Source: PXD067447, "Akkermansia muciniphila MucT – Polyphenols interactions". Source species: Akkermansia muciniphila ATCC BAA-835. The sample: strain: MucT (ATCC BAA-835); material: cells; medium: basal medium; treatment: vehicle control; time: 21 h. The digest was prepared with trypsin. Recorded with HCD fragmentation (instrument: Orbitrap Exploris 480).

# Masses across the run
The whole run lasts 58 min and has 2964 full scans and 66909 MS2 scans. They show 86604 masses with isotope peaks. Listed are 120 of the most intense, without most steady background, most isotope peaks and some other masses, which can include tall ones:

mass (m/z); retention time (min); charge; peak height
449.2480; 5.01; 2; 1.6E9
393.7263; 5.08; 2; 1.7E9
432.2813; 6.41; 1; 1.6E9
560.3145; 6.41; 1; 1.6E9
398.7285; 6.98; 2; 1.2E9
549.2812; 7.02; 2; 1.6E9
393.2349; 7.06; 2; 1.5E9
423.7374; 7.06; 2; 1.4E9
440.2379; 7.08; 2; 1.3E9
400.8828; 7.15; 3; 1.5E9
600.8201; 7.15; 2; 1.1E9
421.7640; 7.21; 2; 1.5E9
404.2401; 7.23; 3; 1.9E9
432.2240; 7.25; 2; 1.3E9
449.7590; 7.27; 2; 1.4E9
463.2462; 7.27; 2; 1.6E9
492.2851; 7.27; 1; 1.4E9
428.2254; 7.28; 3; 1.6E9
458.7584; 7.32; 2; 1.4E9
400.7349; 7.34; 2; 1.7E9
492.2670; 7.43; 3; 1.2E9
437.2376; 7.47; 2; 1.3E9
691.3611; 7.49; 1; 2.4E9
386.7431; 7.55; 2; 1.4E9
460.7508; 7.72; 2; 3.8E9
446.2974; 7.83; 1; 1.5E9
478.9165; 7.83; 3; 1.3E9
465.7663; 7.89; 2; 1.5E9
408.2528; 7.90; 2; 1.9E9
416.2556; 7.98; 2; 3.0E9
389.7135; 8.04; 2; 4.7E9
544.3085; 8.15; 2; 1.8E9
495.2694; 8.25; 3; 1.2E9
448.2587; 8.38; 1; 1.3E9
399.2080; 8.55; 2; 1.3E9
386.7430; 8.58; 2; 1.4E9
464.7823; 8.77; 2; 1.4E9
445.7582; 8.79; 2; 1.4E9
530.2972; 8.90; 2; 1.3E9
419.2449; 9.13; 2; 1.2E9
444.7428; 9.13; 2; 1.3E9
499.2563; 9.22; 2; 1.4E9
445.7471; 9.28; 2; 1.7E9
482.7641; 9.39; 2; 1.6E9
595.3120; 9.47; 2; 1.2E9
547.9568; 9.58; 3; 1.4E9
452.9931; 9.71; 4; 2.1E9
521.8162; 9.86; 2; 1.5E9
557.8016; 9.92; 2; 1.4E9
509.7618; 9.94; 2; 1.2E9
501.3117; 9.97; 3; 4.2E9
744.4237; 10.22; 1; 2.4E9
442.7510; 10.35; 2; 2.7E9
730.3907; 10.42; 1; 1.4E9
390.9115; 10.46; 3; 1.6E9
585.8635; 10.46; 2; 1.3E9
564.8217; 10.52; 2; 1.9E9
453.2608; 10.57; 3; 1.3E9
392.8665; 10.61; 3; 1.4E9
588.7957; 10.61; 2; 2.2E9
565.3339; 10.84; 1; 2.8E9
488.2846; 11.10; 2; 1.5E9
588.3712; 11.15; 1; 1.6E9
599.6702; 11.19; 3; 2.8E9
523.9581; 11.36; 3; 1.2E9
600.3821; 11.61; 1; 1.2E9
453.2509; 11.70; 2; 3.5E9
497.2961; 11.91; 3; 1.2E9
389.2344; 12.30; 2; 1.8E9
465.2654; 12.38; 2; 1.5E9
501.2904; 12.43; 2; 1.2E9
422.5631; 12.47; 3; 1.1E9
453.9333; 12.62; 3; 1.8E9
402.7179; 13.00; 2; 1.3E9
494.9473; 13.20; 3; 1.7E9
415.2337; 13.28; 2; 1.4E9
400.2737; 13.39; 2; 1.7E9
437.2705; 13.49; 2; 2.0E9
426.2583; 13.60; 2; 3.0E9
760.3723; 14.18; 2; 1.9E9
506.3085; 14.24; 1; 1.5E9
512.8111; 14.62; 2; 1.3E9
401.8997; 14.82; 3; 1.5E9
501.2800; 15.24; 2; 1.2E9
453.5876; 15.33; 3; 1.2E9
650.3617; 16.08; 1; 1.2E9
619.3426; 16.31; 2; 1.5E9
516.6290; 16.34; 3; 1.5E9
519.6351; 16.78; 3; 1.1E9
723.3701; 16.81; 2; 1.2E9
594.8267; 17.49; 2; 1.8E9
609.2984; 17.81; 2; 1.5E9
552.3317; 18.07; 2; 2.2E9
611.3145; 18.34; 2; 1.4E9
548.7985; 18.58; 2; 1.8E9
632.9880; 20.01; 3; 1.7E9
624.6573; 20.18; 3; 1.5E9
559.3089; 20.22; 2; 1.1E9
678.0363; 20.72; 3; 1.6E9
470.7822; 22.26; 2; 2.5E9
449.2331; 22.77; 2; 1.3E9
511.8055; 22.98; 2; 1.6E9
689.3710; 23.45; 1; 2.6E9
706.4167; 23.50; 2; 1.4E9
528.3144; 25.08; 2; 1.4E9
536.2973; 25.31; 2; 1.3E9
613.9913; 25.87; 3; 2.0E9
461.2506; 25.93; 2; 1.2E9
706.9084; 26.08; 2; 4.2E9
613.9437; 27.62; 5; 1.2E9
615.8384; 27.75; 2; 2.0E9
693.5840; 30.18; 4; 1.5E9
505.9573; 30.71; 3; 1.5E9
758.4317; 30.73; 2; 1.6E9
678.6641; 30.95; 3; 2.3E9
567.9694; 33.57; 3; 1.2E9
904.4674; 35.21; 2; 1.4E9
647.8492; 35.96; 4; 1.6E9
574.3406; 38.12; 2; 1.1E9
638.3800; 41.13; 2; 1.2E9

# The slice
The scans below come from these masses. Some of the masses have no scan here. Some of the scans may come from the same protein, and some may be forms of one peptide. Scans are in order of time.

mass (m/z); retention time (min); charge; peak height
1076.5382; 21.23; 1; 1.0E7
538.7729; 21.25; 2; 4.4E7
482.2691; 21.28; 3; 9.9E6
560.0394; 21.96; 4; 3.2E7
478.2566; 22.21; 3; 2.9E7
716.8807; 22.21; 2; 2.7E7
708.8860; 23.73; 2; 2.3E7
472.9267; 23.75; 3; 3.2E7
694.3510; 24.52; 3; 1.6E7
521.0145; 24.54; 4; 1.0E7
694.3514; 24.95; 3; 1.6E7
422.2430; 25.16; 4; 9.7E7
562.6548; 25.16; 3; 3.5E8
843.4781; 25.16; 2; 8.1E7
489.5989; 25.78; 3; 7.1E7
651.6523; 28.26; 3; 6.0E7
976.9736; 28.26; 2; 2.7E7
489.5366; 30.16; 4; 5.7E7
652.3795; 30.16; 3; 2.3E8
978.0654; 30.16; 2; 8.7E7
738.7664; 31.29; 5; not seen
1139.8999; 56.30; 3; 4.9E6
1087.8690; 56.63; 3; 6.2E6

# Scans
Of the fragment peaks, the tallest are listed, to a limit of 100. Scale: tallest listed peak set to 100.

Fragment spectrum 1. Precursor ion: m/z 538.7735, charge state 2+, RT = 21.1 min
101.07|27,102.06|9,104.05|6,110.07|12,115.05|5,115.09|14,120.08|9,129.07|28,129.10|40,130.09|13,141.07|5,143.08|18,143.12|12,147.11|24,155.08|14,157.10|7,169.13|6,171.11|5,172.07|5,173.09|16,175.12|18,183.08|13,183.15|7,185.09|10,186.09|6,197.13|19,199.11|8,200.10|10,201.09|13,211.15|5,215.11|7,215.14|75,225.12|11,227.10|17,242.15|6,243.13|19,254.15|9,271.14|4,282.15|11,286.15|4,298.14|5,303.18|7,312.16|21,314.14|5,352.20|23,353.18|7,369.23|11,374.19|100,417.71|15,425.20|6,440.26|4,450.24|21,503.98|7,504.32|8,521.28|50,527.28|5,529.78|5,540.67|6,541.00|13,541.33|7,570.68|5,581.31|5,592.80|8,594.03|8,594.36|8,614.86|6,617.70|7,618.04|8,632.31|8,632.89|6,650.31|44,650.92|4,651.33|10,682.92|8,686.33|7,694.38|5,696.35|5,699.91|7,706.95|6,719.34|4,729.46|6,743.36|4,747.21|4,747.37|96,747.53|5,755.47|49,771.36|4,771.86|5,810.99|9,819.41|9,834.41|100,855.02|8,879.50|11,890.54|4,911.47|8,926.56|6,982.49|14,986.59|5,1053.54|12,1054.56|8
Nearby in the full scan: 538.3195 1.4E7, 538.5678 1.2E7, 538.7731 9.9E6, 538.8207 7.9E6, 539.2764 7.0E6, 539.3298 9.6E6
Call: EISPEAFQR (99%)
Peak annotations:
m/z 175.12: y1
m/z 303.18: y2
m/z 450.24: y3
m/z 521.28: y4
m/z 747.37: y6
m/z 374.19: y6++
m/z 834.41: y7
m/z 417.71: y7++
m/z 243.13: b2
m/z 286.15: y2-NH3
m/z 632.31: y5-H2O
m/z 225.12: b2-H2O
m/z 312.16: b3-H2O
m/z 102.06: a1
m/z 215.14: a2
m/z 298.14: internal PEA
m/z 101.07: imm Q
m/z 120.08: imm F

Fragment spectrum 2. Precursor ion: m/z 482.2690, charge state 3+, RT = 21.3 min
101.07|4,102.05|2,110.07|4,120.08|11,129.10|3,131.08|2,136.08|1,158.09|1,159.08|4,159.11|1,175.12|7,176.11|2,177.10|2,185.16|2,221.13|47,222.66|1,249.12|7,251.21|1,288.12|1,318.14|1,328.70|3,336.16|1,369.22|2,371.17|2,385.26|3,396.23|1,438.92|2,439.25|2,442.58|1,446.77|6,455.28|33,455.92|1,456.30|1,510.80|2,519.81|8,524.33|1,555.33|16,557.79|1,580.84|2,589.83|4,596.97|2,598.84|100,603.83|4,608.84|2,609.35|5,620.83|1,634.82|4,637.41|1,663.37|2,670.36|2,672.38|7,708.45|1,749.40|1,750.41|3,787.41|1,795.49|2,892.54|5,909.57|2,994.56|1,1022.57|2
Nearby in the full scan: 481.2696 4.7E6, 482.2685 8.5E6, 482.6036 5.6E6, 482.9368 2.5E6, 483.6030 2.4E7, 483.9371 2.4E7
Call: TFSAEPSAIRPIR (99%)
Peak annotations:
m/z 175.12: y1
m/z 385.26: y3
m/z 909.57: y8
m/z 455.28: y8++
m/z 519.81: y9++
m/z 555.33: y10++
m/z 598.84: y11++
m/z 672.38: y12++
m/z 249.12: b2
m/z 336.16: b3
m/z 158.09: y1-NH3
m/z 524.33: y4-NH3
m/z 637.41: y5-NH3
m/z 708.45: y6-NH3
m/z 892.54: y8-NH3
m/z 446.77: y8-NH3++
m/z 510.80: y9-H2O++
m/z 589.83: y11-H2O++
m/z 663.37: y12-H2O++
m/z 318.14: b3-H2O
m/z 221.13: a2
m/z 131.08: internal SA-CO
m/z 159.08: internal SA
m/z 288.12: internal SAE
m/z 369.22: internal PSAI
m/z 102.05: imm E
m/z 120.08: imm F

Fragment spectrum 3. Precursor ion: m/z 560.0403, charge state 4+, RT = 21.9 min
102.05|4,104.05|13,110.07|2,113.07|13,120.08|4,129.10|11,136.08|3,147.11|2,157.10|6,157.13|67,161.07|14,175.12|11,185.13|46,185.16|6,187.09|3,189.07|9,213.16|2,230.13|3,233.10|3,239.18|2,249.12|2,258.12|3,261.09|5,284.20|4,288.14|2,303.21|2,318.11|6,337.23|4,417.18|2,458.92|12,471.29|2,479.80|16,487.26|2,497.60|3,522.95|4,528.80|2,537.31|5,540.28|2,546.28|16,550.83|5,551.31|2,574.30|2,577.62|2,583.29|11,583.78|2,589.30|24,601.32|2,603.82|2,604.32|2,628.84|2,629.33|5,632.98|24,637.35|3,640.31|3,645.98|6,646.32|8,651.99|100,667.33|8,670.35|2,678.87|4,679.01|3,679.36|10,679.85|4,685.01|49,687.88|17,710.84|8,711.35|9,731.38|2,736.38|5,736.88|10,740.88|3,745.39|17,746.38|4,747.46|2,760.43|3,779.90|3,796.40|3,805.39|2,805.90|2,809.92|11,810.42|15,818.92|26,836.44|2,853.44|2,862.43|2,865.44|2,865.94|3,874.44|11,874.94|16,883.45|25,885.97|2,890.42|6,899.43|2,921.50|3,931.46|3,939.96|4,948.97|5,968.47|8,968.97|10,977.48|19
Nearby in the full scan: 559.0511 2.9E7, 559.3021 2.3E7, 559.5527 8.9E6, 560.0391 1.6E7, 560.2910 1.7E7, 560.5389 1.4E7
Call: ALVGMEFDTAEDRETIRKR (99%)
Peak annotations:
m/z 175.12: y1
m/z 303.21: y2
m/z 337.23: y5++
m/z 479.80: y7++
m/z 537.31: y8++
m/z 637.35: y10++
m/z 687.88: y11++
m/z 458.92: y11+++
m/z 745.39: y12++
m/z 818.92: y13++
m/z 546.28: y13+++
m/z 883.45: y14++
m/z 589.30: y14+++
m/z 948.97: y15++
m/z 632.98: y15+++
m/z 977.48: y16++
m/z 651.99: y16+++
m/z 685.01: y17+++
m/z 185.13: b2
m/z 284.20: b3
m/z 471.29: y7-NH3++
m/z 528.80: y8-NH3++
m/z 628.84: y10-NH3++
m/z 678.87: y11-H2O++
m/z 679.36: y11-NH3++
m/z 736.38: y12-H2O++
m/z 736.88: y12-NH3++
m/z 809.92: y13-H2O++
m/z 810.42: y13-NH3++
m/z 874.44: y14-H2O++
m/z 874.94: y14-NH3++
m/z 939.96: y15-H2O++
m/z 968.47: y16-H2O++
m/z 968.97: y16-NH3++
m/z 583.29: b6-H2O
m/z 157.13: a2
m/z 746.38: precursor+++
m/z 129.10: internal VG-CO
m/z 157.10: internal VG
m/z 161.07: internal GM-CO
m/z 189.07: internal GM
m/z 213.16: internal LV
m/z 233.10: internal ME-CO
m/z 261.09: internal ME
m/z 288.14: internal VGM
m/z 318.11: internal GME
m/z 417.18: internal VGME
m/z 102.05: imm E
m/z 104.05: imm M
m/z 120.08: imm F

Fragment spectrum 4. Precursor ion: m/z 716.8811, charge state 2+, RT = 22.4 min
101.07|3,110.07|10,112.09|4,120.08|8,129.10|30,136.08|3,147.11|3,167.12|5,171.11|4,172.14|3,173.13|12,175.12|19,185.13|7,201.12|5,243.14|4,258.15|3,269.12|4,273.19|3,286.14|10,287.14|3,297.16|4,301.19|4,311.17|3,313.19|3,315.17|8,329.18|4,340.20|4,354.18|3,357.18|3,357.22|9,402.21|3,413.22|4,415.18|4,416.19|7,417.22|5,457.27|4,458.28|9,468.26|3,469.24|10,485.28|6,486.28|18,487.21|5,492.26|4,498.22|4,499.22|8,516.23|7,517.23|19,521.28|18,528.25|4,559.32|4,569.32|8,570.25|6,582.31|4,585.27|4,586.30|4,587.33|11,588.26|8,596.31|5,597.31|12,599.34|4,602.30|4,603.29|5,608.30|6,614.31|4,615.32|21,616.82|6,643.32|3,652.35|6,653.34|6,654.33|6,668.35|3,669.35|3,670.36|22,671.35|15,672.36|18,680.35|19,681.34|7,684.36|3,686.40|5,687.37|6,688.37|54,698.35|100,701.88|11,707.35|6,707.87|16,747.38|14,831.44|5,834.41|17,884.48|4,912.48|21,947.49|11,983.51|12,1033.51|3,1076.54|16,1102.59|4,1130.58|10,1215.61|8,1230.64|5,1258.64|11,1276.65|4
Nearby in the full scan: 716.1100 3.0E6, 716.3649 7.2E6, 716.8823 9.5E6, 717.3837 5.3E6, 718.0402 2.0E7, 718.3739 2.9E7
Compared with scan 1, this peptide measures about 356.22 Da heavier. Shared peaks include scan 1's y1, y4, y6 and y7.
Call: SIREISPEAFQR (99%)
Peak annotations:
m/z 175.12: y1
m/z 521.28: y4
m/z 747.38: y6
m/z 834.41: y7
m/z 947.49: y8
m/z 1076.54: y9
m/z 616.82: y10++
m/z 201.12: b2
m/z 357.22: b3
m/z 912.48: b8
m/z 983.51: b9
m/z 492.26: b9++
m/z 1130.58: b10
m/z 1258.64: b11
m/z 1215.61: y10-NH3
m/z 608.30: y10-NH3++
m/z 340.20: b3-NH3
m/z 469.24: b4-NH3
m/z 669.35: b6-NH3
m/z 173.13: a2
m/z 884.48: a8
m/z 1102.59: a10
m/z 1230.64: a11
m/z 707.87: precursor-H2O++
m/z 101.07: imm Q
m/z 112.09: imm R-NH3
m/z 120.08: imm F

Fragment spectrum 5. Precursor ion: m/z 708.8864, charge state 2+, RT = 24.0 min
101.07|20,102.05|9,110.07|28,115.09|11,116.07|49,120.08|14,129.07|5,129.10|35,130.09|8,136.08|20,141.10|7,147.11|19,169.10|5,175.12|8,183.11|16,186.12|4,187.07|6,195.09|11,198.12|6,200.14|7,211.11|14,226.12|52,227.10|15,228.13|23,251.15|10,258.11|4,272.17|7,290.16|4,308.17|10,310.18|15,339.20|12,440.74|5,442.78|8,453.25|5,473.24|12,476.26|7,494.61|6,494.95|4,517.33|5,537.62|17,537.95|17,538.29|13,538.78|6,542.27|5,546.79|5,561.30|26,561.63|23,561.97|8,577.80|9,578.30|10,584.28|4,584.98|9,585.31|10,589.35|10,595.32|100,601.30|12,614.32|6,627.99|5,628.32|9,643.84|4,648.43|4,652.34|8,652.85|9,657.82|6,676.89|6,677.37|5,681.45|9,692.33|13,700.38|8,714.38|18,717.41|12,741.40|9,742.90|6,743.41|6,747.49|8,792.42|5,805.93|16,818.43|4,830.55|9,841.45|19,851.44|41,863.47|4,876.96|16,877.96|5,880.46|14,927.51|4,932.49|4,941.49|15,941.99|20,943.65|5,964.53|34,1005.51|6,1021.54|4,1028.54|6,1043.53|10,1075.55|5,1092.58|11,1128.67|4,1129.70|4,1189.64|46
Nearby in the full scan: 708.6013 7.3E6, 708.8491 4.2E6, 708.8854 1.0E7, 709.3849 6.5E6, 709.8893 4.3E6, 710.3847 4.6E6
Call: LNPQIHLQYYK (99%)
Peak annotations:
m/z 147.11: y1
m/z 310.18: y2
m/z 473.24: y3
m/z 601.30: y4
m/z 714.38: y5
m/z 851.44: y6
m/z 964.53: y7
m/z 1092.58: y8
m/z 546.79: y8++
m/z 1189.64: y9
m/z 595.32: y9++
m/z 652.34: y10++
m/z 228.13: b2
m/z 453.25: b4
m/z 129.10: y1-H2O
m/z 130.09: y1-NH3
m/z 1075.55: y8-NH3
m/z 538.29: y8-NH3++
m/z 211.11: b2-NH3
m/z 927.51: b8-NH3
m/z 200.14: a2
m/z 700.38: precursor-NH3++
m/z 339.20: internal PQI
m/z 476.26: internal PQIH
m/z 542.27: internal HLQY
m/z 589.35: internal PQIHL
m/z 717.41: internal PQIHLQ
m/z 101.07: imm Q
m/z 110.07: imm H
m/z 136.08: imm Y
m/z 652.85: y10++ 13C

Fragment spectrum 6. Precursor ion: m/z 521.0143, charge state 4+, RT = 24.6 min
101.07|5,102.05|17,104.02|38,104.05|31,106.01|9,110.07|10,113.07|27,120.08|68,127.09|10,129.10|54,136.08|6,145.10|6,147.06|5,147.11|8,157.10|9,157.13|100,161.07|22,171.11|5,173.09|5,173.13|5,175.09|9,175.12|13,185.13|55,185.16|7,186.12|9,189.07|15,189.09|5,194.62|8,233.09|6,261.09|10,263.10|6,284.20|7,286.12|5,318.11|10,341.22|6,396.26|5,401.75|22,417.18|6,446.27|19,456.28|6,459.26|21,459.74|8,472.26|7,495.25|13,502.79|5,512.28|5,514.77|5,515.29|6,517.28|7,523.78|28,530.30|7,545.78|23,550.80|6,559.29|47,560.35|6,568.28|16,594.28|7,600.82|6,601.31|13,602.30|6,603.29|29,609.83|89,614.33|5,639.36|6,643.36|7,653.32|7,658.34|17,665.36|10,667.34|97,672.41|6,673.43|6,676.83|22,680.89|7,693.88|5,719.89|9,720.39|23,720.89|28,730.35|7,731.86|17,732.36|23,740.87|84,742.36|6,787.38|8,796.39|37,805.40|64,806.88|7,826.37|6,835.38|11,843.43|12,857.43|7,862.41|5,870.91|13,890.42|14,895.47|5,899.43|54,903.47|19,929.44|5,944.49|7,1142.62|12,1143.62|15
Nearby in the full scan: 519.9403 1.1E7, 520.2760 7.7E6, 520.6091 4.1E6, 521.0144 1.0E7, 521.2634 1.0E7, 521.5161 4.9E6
Against scan 3, the neutral mass is about 156.10 Da lighter. Shared peaks include that scan's b2 and b3. Moved by the same mass, divided by the ion's charge: that scan's y2 to 147.11 (y1 here), y7++ to 401.75 (y6++ here), y8++ to 459.26 (y7++ here), y10++ to 559.29 (y9++ here), y11++ to 609.83 (y10++ here).
Call: ALVGMEFDTAEDRETIRK (99%)
Peak annotations:
m/z 147.11: y1
m/z 401.75: y6++
m/z 459.26: y7++
m/z 523.78: y8++
m/z 559.29: y9++
m/z 609.83: y10++
m/z 667.34: y11++
m/z 740.87: y12++
m/z 805.40: y13++
m/z 870.91: y14++
m/z 899.43: y15++
m/z 185.13: b2
m/z 284.20: b3
m/z 341.22: b4
m/z 472.26: b5
m/z 601.31: b6
m/z 129.10: y1-H2O
m/z 514.77: y8-H2O++
m/z 600.82: y10-H2O++
m/z 658.34: y11-H2O++
m/z 731.86: y12-H2O++
m/z 732.36: y12-NH3++
m/z 796.39: y13-H2O++
m/z 862.41: y14-NH3++
m/z 890.42: y15-H2O++
m/z 157.13: a2
m/z 145.10: internal TA-CO
m/z 157.10: internal VG
m/z 161.07: internal GM-CO
m/z 173.09: internal TA
m/z 189.07: internal GM
m/z 233.09: internal ME-CO
m/z 261.09: internal ME
m/z 263.10: internal FD
m/z 318.11: internal GME
m/z 417.18: internal VGME
m/z 102.05: imm E
m/z 104.05: imm M
m/z 120.08: imm F

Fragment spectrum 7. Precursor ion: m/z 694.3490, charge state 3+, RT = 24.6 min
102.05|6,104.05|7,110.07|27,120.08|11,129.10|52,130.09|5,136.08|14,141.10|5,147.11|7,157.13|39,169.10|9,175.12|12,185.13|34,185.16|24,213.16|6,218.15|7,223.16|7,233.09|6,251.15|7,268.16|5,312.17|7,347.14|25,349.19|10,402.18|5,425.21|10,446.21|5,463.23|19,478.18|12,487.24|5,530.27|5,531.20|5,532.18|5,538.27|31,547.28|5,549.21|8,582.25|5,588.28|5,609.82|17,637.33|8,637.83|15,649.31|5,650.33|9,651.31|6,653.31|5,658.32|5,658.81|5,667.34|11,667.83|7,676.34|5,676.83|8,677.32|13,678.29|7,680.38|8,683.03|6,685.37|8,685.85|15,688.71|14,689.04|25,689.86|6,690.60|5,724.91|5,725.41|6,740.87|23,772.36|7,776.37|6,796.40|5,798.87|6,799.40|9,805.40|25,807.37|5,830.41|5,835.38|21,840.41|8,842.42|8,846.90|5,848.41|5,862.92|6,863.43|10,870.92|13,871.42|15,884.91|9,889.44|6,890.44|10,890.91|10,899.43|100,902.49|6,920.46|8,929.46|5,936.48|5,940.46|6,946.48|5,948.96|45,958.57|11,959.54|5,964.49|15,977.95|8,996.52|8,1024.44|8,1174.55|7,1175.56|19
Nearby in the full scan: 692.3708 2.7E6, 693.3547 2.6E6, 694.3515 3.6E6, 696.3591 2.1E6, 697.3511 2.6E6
The same neutral mass as scan 6, in a different charge state and at about the same time. Recurring here: scan 6's b2, y1, y10++, y11++, y12++, y13++, y14++ and y15++.
Call: ALVGMEFDTAEDRETIRK (90%)
Peak annotations:
m/z 147.11: y1
m/z 609.82: y10++
m/z 667.34: y11++
m/z 740.87: y12++
m/z 805.40: y13++
m/z 870.92: y14++
m/z 899.43: y15++
m/z 948.96: y16++
m/z 185.13: b2
m/z 129.10: y1-H2O
m/z 130.09: y1-NH3
m/z 796.40: y13-H2O++
m/z 890.91: y15-NH3++
m/z 940.46: y16-NH3++
m/z 157.13: a2
m/z 102.05: imm E
m/z 104.05: imm M
m/z 120.08: imm F
m/z 871.42: y14++ 13C

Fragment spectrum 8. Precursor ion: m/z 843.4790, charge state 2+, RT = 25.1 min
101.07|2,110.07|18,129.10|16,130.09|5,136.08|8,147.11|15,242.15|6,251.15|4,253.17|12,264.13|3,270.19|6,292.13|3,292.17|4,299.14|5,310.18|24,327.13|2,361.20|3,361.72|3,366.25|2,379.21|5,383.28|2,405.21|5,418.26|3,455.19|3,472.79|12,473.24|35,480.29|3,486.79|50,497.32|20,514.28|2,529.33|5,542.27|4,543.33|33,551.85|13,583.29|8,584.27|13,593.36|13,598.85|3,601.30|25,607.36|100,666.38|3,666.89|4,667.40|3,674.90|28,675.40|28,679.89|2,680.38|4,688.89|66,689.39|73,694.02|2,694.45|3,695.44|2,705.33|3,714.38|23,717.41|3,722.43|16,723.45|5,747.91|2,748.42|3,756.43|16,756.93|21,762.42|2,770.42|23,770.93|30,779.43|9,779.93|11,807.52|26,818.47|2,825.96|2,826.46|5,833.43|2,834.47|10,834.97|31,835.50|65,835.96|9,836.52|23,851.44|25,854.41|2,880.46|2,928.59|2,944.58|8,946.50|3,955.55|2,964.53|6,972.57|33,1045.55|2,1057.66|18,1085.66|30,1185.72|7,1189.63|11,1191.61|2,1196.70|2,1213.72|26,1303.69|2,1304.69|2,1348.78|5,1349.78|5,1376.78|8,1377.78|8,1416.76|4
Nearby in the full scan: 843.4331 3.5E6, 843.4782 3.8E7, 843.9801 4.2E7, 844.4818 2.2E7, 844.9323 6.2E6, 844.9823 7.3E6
Against scan 5, the neutral mass is about 269.19 Da heavier. Shared peaks include that scan's y1, y2, y3, y4, y5, y6, y7 and y9. Shifted by that mass: scan 5's b2 to 497.32 (b4 here), b4 to 722.43 (b6 here).
Call: LRLNPQIHLQYYK (99%)
Peak annotations:
m/z 147.11: y1
m/z 310.18: y2
m/z 473.24: y3
m/z 601.30: y4
m/z 714.38: y5
m/z 851.44: y6
m/z 964.53: y7
m/z 1189.63: y9
m/z 1303.69: y10
m/z 1416.76: y11
m/z 270.19: b2
m/z 383.28: b3
m/z 497.32: b4
m/z 722.43: b6
m/z 361.72: b6++
m/z 418.26: b7++
m/z 972.57: b8
m/z 486.79: b8++
m/z 1085.66: b9
m/z 543.33: b9++
m/z 1213.72: b10
m/z 607.36: b10++
m/z 1376.78: b11
m/z 688.89: b11++
m/z 770.42: b12++
m/z 129.10: y1-H2O
m/z 130.09: y1-NH3
m/z 292.17: y2-H2O
m/z 583.29: y4-H2O
m/z 584.27: y4-NH3
m/z 253.17: b2-NH3
m/z 366.25: b3-NH3
m/z 480.29: b4-NH3
m/z 955.55: b8-NH3
m/z 1196.70: b10-NH3
m/z 598.85: b10-NH3++
m/z 679.89: b11-H2O++
m/z 680.38: b11-NH3++
m/z 944.58: a8
m/z 1057.66: a9
m/z 1185.72: a10
m/z 1348.78: a11
m/z 834.47: precursor-H2O++
m/z 834.97: precursor-NH3++
m/z 242.15: internal QI
m/z 251.15: internal IH
m/z 264.13: internal QY-CO
m/z 292.13: internal QY
m/z 299.14: internal YY-CO
m/z 327.13: internal YY
m/z 379.21: internal QIH
m/z 405.21: internal LQY
m/z 542.27: internal HLQY
m/z 101.07: imm Q
m/z 110.07: imm H
m/z 136.08: imm Y
m/z 689.39: b11++ 13C
m/z 770.93: b12++ 13C
m/z 1304.69: y10 13C
m/z 1349.78: a11 13C
m/z 1377.78: b11 13C

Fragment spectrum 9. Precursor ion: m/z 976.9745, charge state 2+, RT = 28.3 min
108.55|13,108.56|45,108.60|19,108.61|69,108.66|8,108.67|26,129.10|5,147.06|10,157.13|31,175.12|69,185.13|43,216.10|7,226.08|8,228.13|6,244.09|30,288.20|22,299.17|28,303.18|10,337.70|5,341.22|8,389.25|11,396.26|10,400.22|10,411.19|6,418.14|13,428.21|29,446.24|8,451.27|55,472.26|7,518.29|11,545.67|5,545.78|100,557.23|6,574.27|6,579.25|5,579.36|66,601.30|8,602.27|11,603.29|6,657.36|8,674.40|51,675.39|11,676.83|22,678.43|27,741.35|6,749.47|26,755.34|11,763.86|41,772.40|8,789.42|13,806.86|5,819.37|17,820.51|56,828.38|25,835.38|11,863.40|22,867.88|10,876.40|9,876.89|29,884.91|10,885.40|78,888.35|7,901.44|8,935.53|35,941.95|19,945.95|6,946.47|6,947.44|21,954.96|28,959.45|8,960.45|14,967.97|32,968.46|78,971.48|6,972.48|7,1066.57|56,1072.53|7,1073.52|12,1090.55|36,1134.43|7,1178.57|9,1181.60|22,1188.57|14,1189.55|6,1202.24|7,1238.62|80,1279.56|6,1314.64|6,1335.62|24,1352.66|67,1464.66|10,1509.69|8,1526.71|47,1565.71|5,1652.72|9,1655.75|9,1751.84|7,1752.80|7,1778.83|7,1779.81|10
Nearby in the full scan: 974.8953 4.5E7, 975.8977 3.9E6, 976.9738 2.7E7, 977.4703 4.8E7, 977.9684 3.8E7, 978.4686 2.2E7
Against scan 7, the neutral mass is about 128.09 Da lighter. Shared peaks include scan 7's b2. Moved by the same mass, divided by the ion's charge: that scan's y10++ to 545.78 (y9++ here), y11++ to 603.29 (y10++ here), y12++ to 676.83 (y11++ here), y13++ to 741.35 (y12++ here), y14++ to 806.86 (y13++ here).
Call: ALVGMEFDTAEDRETIR (99%)
Peak annotations:
m/z 175.12: y1
m/z 288.20: y2
m/z 389.25: y3
m/z 518.29: y4
m/z 674.40: y5
m/z 789.42: y6
m/z 1090.55: y9
m/z 545.78: y9++
m/z 603.29: y10++
m/z 1352.66: y11
m/z 676.83: y11++
m/z 741.35: y12++
m/z 806.86: y13++
m/z 835.38: y14++
m/z 884.91: y15++
m/z 185.13: b2
m/z 341.22: b4
m/z 472.26: b5
m/z 601.30: b6
m/z 863.40: b8
m/z 1279.56: b12
m/z 1778.83: b16
m/z 657.36: y5-NH3
m/z 772.40: y6-NH3
m/z 901.44: y7-NH3
m/z 971.48: y8-H2O
m/z 972.48: y8-NH3
m/z 1072.53: y9-H2O
m/z 1073.52: y9-NH3
m/z 1188.57: y10-NH3
m/z 1335.62: y11-NH3
m/z 1464.66: y12-NH3
m/z 1652.72: y14-NH3
m/z 876.40: y15-NH3++
m/z 157.13: a2
m/z 967.97: precursor-H2O++
m/z 968.46: precursor-NH3++

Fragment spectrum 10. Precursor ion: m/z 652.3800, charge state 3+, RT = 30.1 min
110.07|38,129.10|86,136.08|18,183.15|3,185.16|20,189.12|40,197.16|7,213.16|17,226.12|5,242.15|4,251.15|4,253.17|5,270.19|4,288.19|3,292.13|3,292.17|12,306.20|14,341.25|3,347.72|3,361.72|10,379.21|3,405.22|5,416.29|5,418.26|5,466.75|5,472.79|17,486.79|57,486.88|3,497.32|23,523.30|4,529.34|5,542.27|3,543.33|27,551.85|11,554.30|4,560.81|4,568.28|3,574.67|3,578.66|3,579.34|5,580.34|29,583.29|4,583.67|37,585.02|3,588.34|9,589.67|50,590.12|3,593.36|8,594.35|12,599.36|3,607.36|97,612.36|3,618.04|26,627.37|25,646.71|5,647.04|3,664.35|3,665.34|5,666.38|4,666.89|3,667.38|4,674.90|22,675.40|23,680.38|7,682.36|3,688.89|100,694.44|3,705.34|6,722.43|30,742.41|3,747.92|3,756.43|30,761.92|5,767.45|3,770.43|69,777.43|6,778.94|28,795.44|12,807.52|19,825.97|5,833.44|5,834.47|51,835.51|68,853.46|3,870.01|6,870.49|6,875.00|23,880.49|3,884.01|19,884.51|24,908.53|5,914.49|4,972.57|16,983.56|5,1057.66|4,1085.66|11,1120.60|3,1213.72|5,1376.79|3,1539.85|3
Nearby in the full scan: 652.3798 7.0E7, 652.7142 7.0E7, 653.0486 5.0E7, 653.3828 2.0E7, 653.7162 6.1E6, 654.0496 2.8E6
Against scan 8, the neutral mass is about 269.17 Da heavier. Recurring here: scan 8's b8++, b9, b9++, b10, b10++, b11, b11++ and b12++. Shifted by that mass: that scan's y1 to 416.29 (y4 here), y2 to 579.34 (y5 here), y3 to 742.41 (y6 here), y4 to 870.49 (y7 here), y5 to 983.56 (y8 here).
Call: LRLNPQIHLQYYKVLG (99%)
Peak annotations:
m/z 189.12: y2
m/z 288.19: y3
m/z 416.29: y4
m/z 579.34: y5
m/z 742.41: y6
m/z 870.49: y7
m/z 983.56: y8
m/z 1120.60: y9
m/z 560.81: y9++
m/z 270.19: b2
m/z 497.32: b4
m/z 722.43: b6
m/z 361.72: b6++
m/z 835.51: b7
m/z 418.26: b7++
m/z 972.57: b8
m/z 486.79: b8++
m/z 1085.66: b9
m/z 543.33: b9++
m/z 1213.72: b10
m/z 607.36: b10++
m/z 1376.79: b11
m/z 688.89: b11++
m/z 1539.85: b12
m/z 770.43: b12++
m/z 834.47: b13++
m/z 884.01: b14++
m/z 853.46: y7-NH3
m/z 253.17: b2-NH3
m/z 680.38: b11-NH3++
m/z 761.92: b12-NH3++
m/z 825.97: b13-NH3++
m/z 875.00: b14-H2O++
m/z 694.44: a6
m/z 807.52: a7
m/z 1057.66: a9
m/z 646.71: precursor-NH3+++
m/z 185.16: internal VL-CO
m/z 213.16: internal VL
m/z 226.12: internal PQ
m/z 242.15: internal QI
m/z 251.15: internal IH
m/z 292.13: internal QY
m/z 292.17: internal YK
m/z 341.25: internal KVL
m/z 379.21: internal QIH
m/z 405.22: internal LQY
m/z 542.27: internal HLQY
m/z 554.30: internal YYKV
m/z 568.28: internal LQYY
m/z 583.29: internal QYYK
m/z 110.07: imm H
m/z 136.08: imm Y
m/z 884.51: b14++ 13C

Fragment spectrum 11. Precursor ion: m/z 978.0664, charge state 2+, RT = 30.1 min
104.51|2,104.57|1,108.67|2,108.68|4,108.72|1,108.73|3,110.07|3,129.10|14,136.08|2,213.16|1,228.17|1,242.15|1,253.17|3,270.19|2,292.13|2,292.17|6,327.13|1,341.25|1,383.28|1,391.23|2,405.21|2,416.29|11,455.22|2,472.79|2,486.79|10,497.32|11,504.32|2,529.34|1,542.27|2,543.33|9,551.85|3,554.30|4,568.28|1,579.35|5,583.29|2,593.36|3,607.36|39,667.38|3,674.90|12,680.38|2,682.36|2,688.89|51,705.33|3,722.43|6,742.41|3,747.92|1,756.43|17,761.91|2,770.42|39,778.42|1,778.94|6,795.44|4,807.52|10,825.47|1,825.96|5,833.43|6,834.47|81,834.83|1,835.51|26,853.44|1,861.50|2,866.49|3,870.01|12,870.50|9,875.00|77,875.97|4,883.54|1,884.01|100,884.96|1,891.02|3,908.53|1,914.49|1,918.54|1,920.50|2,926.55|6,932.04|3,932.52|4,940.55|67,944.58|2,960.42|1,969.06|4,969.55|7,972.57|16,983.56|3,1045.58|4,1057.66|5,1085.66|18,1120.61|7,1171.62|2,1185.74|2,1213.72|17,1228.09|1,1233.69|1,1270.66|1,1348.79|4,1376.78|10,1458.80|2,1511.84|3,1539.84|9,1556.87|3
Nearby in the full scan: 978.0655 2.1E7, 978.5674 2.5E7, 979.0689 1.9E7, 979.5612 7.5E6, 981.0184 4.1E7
Same neutral mass as scan 10, in a different charge state and at about the same time. Shared peaks include that scan's b12++, b13++, b14++, y4, y5, y6, y8 and y9.
Call: LRLNPQIHLQYYKVLG (99%)
Peak annotations:
m/z 416.29: y4
m/z 579.35: y5
m/z 742.41: y6
m/z 983.56: y8
m/z 1120.61: y9
m/z 1233.69: y10
m/z 1458.80: y12
m/z 270.19: b2
m/z 383.28: b3
m/z 497.32: b4
m/z 722.43: b6
m/z 835.51: b7
m/z 972.57: b8
m/z 486.79: b8++
m/z 1085.66: b9
m/z 543.33: b9++
m/z 1213.72: b10
m/z 607.36: b10++
m/z 1376.78: b11
m/z 688.89: b11++
m/z 1539.84: b12
m/z 770.42: b12++
m/z 834.47: b13++
m/z 884.01: b14++
m/z 940.55: b15++
m/z 853.44: y7-NH3
m/z 778.42: y13-NH3++
m/z 253.17: b2-NH3
m/z 680.38: b11-NH3++
m/z 761.91: b12-NH3++
m/z 825.47: b13-H2O++
m/z 825.96: b13-NH3++
m/z 875.00: b14-H2O++
m/z 932.04: b15-NH3++
m/z 807.52: a7
m/z 944.58: a8
m/z 1057.66: a9
m/z 1348.79: a11
m/z 1511.84: a12
m/z 969.06: precursor-H2O++
m/z 969.55: precursor-NH3++
m/z 213.16: internal VL
m/z 228.17: internal KV
m/z 242.15: internal QI
m/z 292.13: internal QY
m/z 292.17: internal YK
m/z 327.13: internal YY
m/z 341.25: internal KVL
m/z 391.23: internal YKV
m/z 405.21: internal LQY
m/z 504.32: internal YKVL
m/z 542.27: internal HLQY
m/z 554.30: internal YYKV
m/z 568.28: internal LQYY
m/z 583.29: internal QYYK
m/z 110.07: imm H
m/z 136.08: imm Y

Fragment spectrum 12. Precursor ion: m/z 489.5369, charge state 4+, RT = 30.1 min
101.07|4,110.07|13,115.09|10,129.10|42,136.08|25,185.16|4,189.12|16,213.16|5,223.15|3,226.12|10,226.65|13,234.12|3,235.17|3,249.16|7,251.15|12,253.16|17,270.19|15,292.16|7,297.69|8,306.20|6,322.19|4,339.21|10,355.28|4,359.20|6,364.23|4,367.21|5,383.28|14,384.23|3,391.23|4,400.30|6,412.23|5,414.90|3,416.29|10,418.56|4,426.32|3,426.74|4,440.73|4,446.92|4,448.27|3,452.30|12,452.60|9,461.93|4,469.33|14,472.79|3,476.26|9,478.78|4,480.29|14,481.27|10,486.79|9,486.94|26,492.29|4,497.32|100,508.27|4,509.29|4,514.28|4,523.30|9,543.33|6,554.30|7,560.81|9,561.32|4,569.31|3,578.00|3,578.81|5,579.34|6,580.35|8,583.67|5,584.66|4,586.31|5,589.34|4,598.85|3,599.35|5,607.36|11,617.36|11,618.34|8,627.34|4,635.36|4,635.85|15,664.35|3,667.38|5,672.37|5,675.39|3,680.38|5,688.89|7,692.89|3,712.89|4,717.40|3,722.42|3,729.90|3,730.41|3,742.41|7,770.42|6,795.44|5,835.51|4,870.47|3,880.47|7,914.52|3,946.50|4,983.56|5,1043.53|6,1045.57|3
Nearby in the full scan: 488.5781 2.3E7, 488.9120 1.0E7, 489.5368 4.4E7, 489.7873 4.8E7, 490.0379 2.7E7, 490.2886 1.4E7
The same neutral mass as scan 11, at another charge and at about the same time. The peaks in common include scan 11's b8++, b9++, b10++, b11++, b12++, y4, y6 and y8.
Call: LRLNPQIHLQYYKVLG (99%)
Peak annotations:
m/z 189.12: y2
m/z 416.29: y4
m/z 742.41: y6
m/z 870.47: y7
m/z 983.56: y8
m/z 492.29: y8++
m/z 560.81: y9++
m/z 617.36: y10++
m/z 729.90: y12++
m/z 486.94: y12+++
m/z 270.19: b2
m/z 383.28: b3
m/z 497.32: b4
m/z 249.16: b4++
m/z 297.69: b5++
m/z 722.42: b6
m/z 835.51: b7
m/z 486.79: b8++
m/z 543.33: b9++
m/z 607.36: b10++
m/z 688.89: b11++
m/z 770.42: b12++
m/z 253.16: b2-NH3
m/z 480.29: b4-NH3
m/z 598.85: b10-NH3++
m/z 680.38: b11-NH3++
m/z 355.28: a3
m/z 469.33: a4
m/z 185.16: internal VL-CO
m/z 213.16: internal VL
m/z 223.15: internal IH-CO
m/z 226.12: internal PQ
m/z 251.15: internal IH
m/z 292.16: internal YK
m/z 364.23: internal IHL
m/z 391.23: internal YKV
m/z 476.26: internal PQIH
m/z 554.30: internal YYKV
m/z 589.34: internal PQIHL
m/z 717.40: internal PQIHLQ
m/z 101.07: imm Q
m/z 110.07: imm H
m/z 136.08: imm Y
m/z 730.41: y12++ 13C

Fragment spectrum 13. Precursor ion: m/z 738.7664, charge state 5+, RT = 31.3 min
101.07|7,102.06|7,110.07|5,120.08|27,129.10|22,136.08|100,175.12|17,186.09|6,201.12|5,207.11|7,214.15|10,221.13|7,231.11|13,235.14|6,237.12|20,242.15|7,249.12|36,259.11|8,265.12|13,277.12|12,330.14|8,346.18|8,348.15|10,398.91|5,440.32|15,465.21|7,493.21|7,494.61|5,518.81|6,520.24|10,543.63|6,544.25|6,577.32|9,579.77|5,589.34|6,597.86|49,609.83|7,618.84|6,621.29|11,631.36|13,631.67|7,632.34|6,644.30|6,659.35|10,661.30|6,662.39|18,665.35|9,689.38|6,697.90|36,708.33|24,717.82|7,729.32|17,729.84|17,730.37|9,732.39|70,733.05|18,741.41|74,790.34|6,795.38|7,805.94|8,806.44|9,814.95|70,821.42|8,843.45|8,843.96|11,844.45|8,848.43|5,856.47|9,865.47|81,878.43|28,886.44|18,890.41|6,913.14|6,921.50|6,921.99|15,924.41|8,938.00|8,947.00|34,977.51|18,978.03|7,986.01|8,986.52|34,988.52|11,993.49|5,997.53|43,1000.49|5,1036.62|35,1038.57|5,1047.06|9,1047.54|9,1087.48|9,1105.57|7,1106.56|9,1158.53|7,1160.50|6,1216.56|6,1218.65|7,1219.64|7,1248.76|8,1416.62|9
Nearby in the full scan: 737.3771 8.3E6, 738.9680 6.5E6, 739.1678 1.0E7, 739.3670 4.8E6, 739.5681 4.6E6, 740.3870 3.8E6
Call: EFAYESNHLSAGQYVTYTFSAEPSAIRPIRER (90%)
Peak annotations:
m/z 175.12: y1
m/z 597.86: y10++
m/z 398.91: y10+++
m/z 697.90: y12++
m/z 741.41: y13++
m/z 494.61: y13+++
m/z 814.95: y14++
m/z 543.63: y14+++
m/z 865.47: y15++
m/z 577.32: y15+++
m/z 947.00: y16++
m/z 631.67: y16+++
m/z 997.53: y17++
m/z 665.35: y17+++
m/z 1047.06: y18++
m/z 277.12: b2
m/z 348.15: b3
m/z 717.82: b13++
m/z 589.34: y10-NH3++
m/z 805.94: y14-H2O++
m/z 806.44: y14-NH3++
m/z 856.47: y15-H2O++
m/z 938.00: y16-H2O++
m/z 259.11: b2-H2O
m/z 330.14: b3-H2O
m/z 493.21: b4-H2O
m/z 1160.50: b10-H2O
m/z 1416.62: b13-H2O
m/z 790.34: b14-H2O++
m/z 890.41: b16-H2O++
m/z 102.06: a1
m/z 249.12: a2
m/z 186.09: internal GQ
m/z 201.12: internal LS
m/z 237.12: internal TY-CO
m/z 265.12: internal TY
m/z 101.07: imm Q
m/z 110.07: imm H
m/z 120.08: imm F
m/z 136.08: imm Y
Apparently also in the isolation window: QLEGVGRPGDLLVGLSTSGNSR [z=3] - b2 242.15, y6 621.29, y7 708.33, y8 821.42, y9 878.43

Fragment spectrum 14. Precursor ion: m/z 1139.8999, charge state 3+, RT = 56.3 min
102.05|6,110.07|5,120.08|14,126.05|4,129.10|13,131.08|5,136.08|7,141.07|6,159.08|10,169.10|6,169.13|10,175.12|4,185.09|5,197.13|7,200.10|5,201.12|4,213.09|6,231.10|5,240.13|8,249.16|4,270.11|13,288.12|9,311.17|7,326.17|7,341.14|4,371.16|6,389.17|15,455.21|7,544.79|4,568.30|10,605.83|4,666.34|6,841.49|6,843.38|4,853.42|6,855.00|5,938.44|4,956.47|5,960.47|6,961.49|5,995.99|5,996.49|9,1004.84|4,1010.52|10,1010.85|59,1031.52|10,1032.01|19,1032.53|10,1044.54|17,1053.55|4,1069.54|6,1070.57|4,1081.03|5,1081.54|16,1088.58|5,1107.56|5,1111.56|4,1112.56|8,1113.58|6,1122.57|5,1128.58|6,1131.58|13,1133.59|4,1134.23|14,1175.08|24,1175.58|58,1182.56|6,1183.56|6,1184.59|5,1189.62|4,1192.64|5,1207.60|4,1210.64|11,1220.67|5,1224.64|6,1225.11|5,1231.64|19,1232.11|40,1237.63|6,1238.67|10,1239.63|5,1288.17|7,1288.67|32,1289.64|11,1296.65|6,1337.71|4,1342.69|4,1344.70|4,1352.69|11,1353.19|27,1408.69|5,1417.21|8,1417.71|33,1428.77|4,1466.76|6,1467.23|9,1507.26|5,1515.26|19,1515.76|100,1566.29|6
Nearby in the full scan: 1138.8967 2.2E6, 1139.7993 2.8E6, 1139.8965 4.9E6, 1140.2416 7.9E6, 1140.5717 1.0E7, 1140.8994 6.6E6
Call: GTETPVEELISTVAAAMKEEGADITATENAGRR (99%)
Peak annotations:
m/z 175.12: y1
m/z 1088.58: y10
m/z 544.79: y10++
m/z 666.34: y13++
m/z 960.47: y18++
m/z 995.99: y19++
m/z 1031.52: y20++
m/z 1081.03: y21++
m/z 1131.58: y22++
m/z 1175.08: y23++
m/z 1231.64: y24++
m/z 1288.17: y25++
m/z 1352.69: y26++
m/z 1417.21: y27++
m/z 1466.76: y28++
m/z 1515.26: y29++
m/z 159.08: b2
m/z 288.12: b3
m/z 389.17: b4
m/z 843.38: b8
m/z 956.47: b9
m/z 1069.54: b10
m/z 1070.57: y10-H2O
m/z 1122.57: y22-H2O++
m/z 1408.69: y27-NH3++
m/z 141.07: b2-H2O
m/z 270.11: b3-H2O
m/z 371.16: b4-H2O
m/z 938.44: b9-H2O
m/z 1239.63: b12-H2O
m/z 131.08: a2
m/z 1134.23: precursor-NH3+++
m/z 326.17: internal PVE
m/z 455.21: internal PVEE
m/z 568.30: internal PVEEL
m/z 102.05: imm E
m/z 996.49: y19++ 13C
m/z 1032.01: y20++ 13C
m/z 1175.58: y23++ 13C
m/z 1353.19: y26++ 13C

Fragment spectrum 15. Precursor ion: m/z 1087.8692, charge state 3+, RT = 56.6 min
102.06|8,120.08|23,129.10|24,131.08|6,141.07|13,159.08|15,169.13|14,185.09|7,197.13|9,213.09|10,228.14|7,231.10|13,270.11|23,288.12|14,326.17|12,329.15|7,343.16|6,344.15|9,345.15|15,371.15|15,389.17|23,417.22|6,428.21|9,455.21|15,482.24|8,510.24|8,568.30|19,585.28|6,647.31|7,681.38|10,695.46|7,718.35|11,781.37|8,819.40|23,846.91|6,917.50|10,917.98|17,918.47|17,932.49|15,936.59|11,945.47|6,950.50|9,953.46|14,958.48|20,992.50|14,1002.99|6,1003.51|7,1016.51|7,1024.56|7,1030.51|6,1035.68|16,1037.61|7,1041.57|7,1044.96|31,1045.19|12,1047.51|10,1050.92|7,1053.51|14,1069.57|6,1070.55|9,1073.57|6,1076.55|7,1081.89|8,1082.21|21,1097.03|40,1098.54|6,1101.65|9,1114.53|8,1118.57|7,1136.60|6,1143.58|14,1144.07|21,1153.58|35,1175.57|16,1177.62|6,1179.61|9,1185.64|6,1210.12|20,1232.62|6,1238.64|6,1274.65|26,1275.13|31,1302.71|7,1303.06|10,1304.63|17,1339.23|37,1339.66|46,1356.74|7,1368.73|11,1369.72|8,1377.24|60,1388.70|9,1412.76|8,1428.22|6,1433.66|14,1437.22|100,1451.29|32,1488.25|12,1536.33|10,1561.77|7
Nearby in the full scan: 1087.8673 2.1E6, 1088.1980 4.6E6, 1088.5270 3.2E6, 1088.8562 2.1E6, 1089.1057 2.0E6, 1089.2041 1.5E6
Compared with scan 14, this peptide measures about 156.09 Da lighter. The peaks in common include scan 14's b2, b3 and b4. Shifted by that mass, divided by the ion's charge: scan 14's y10 to 932.49 (y9 here), y20++ to 953.46 (y19++ here), y21++ to 1002.99 (y20++ here), y22++ to 1053.51 (y21++ here), y23++ to 1097.03 (y22++ here).
Call: GTETPVEELISTVAAAMKEEGADITATENAGR (99%)
Peak annotations:
m/z 417.22: y4
m/z 647.31: y6
m/z 718.35: y7
m/z 819.40: y8
m/z 932.49: y9
m/z 1047.51: y10
m/z 1175.57: y12
m/z 1304.63: y13
m/z 1433.66: y14
m/z 1561.77: y15
m/z 781.37: y15++
m/z 846.91: y16++
m/z 953.46: y19++
m/z 1002.99: y20++
m/z 1053.51: y21++
m/z 1097.03: y22++
m/z 1153.58: y23++
m/z 1210.12: y24++
m/z 1274.65: y25++
m/z 1388.70: y27++
m/z 1437.22: y28++
m/z 159.08: b2
m/z 288.12: b3
m/z 389.17: b4
m/z 585.28: b6
m/z 1428.22: y28-H2O++
m/z 141.07: b2-H2O
m/z 270.11: b3-H2O
m/z 371.15: b4-H2O
m/z 131.08: a2
m/z 1082.21: precursor-NH3+++
m/z 326.17: internal PVE
m/z 455.21: internal PVEE
m/z 568.30: internal PVEEL
m/z 681.38: internal PVEELI
m/z 102.06: imm E

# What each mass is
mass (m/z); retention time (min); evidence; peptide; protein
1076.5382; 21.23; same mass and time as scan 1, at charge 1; EISPEAFQR; threonine ammonia-lyase (B2UPE5)
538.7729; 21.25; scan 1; EISPEAFQR; threonine ammonia-lyase (B2UPE5)
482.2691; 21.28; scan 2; TFSAEPSAIRPIR; rpsF
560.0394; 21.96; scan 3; ALVGMEFDTAEDRETIRKR; threonine ammonia-lyase (B2UPE5)
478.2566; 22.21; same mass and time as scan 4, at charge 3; SIREISPEAFQR; threonine ammonia-lyase (B2UPE5)
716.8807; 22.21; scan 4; SIREISPEAFQR; threonine ammonia-lyase (B2UPE5)
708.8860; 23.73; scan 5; LNPQIHLQYYK; rpsF
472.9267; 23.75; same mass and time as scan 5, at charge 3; LNPQIHLQYYK; rpsF
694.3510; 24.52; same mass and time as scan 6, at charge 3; ALVGMEFDTAEDRETIRK; threonine ammonia-lyase (B2UPE5)
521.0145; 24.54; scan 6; ALVGMEFDTAEDRETIRK; threonine ammonia-lyase (B2UPE5)
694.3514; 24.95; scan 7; ALVGMEFDTAEDRETIRK; threonine ammonia-lyase (B2UPE5)
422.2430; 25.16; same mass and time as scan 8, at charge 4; LRLNPQIHLQYYK; rpsF
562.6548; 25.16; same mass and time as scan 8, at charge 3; LRLNPQIHLQYYK; rpsF
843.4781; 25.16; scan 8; LRLNPQIHLQYYK; rpsF
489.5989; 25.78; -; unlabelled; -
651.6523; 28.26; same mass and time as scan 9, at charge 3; ALVGMEFDTAEDRETIR; threonine ammonia-lyase (B2UPE5)
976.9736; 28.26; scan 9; ALVGMEFDTAEDRETIR; threonine ammonia-lyase (B2UPE5)
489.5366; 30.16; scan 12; LRLNPQIHLQYYKVLG; rpsF
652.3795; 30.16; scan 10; LRLNPQIHLQYYKVLG; rpsF
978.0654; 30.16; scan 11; LRLNPQIHLQYYKVLG; rpsF
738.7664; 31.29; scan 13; EFAYESNHLSAGQYVTYTFSAEPSAIRPIRER; rpsF
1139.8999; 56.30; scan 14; GTETPVEELISTVAAAMKEEGADITATENAGRR; rpsF
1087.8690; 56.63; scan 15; GTETPVEELISTVAAAMKEEGADITATENAGR; rpsF

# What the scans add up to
- Scans 1, 3, 4, 6, 7 and 9: 5 peptides of threonine ammonia-lyase (Amuc_0585, B2UPE5). These scans cover residues 487-505 and 516-527 of its 538 residues.
- Scans 2, 5, 8, 10, 11, 12, 13, 14 and 15: 7 peptides of Small ribosomal subunit protein bS6 (rpsF, B2UL25). These scans cover residues 14-94 of its 94 residues.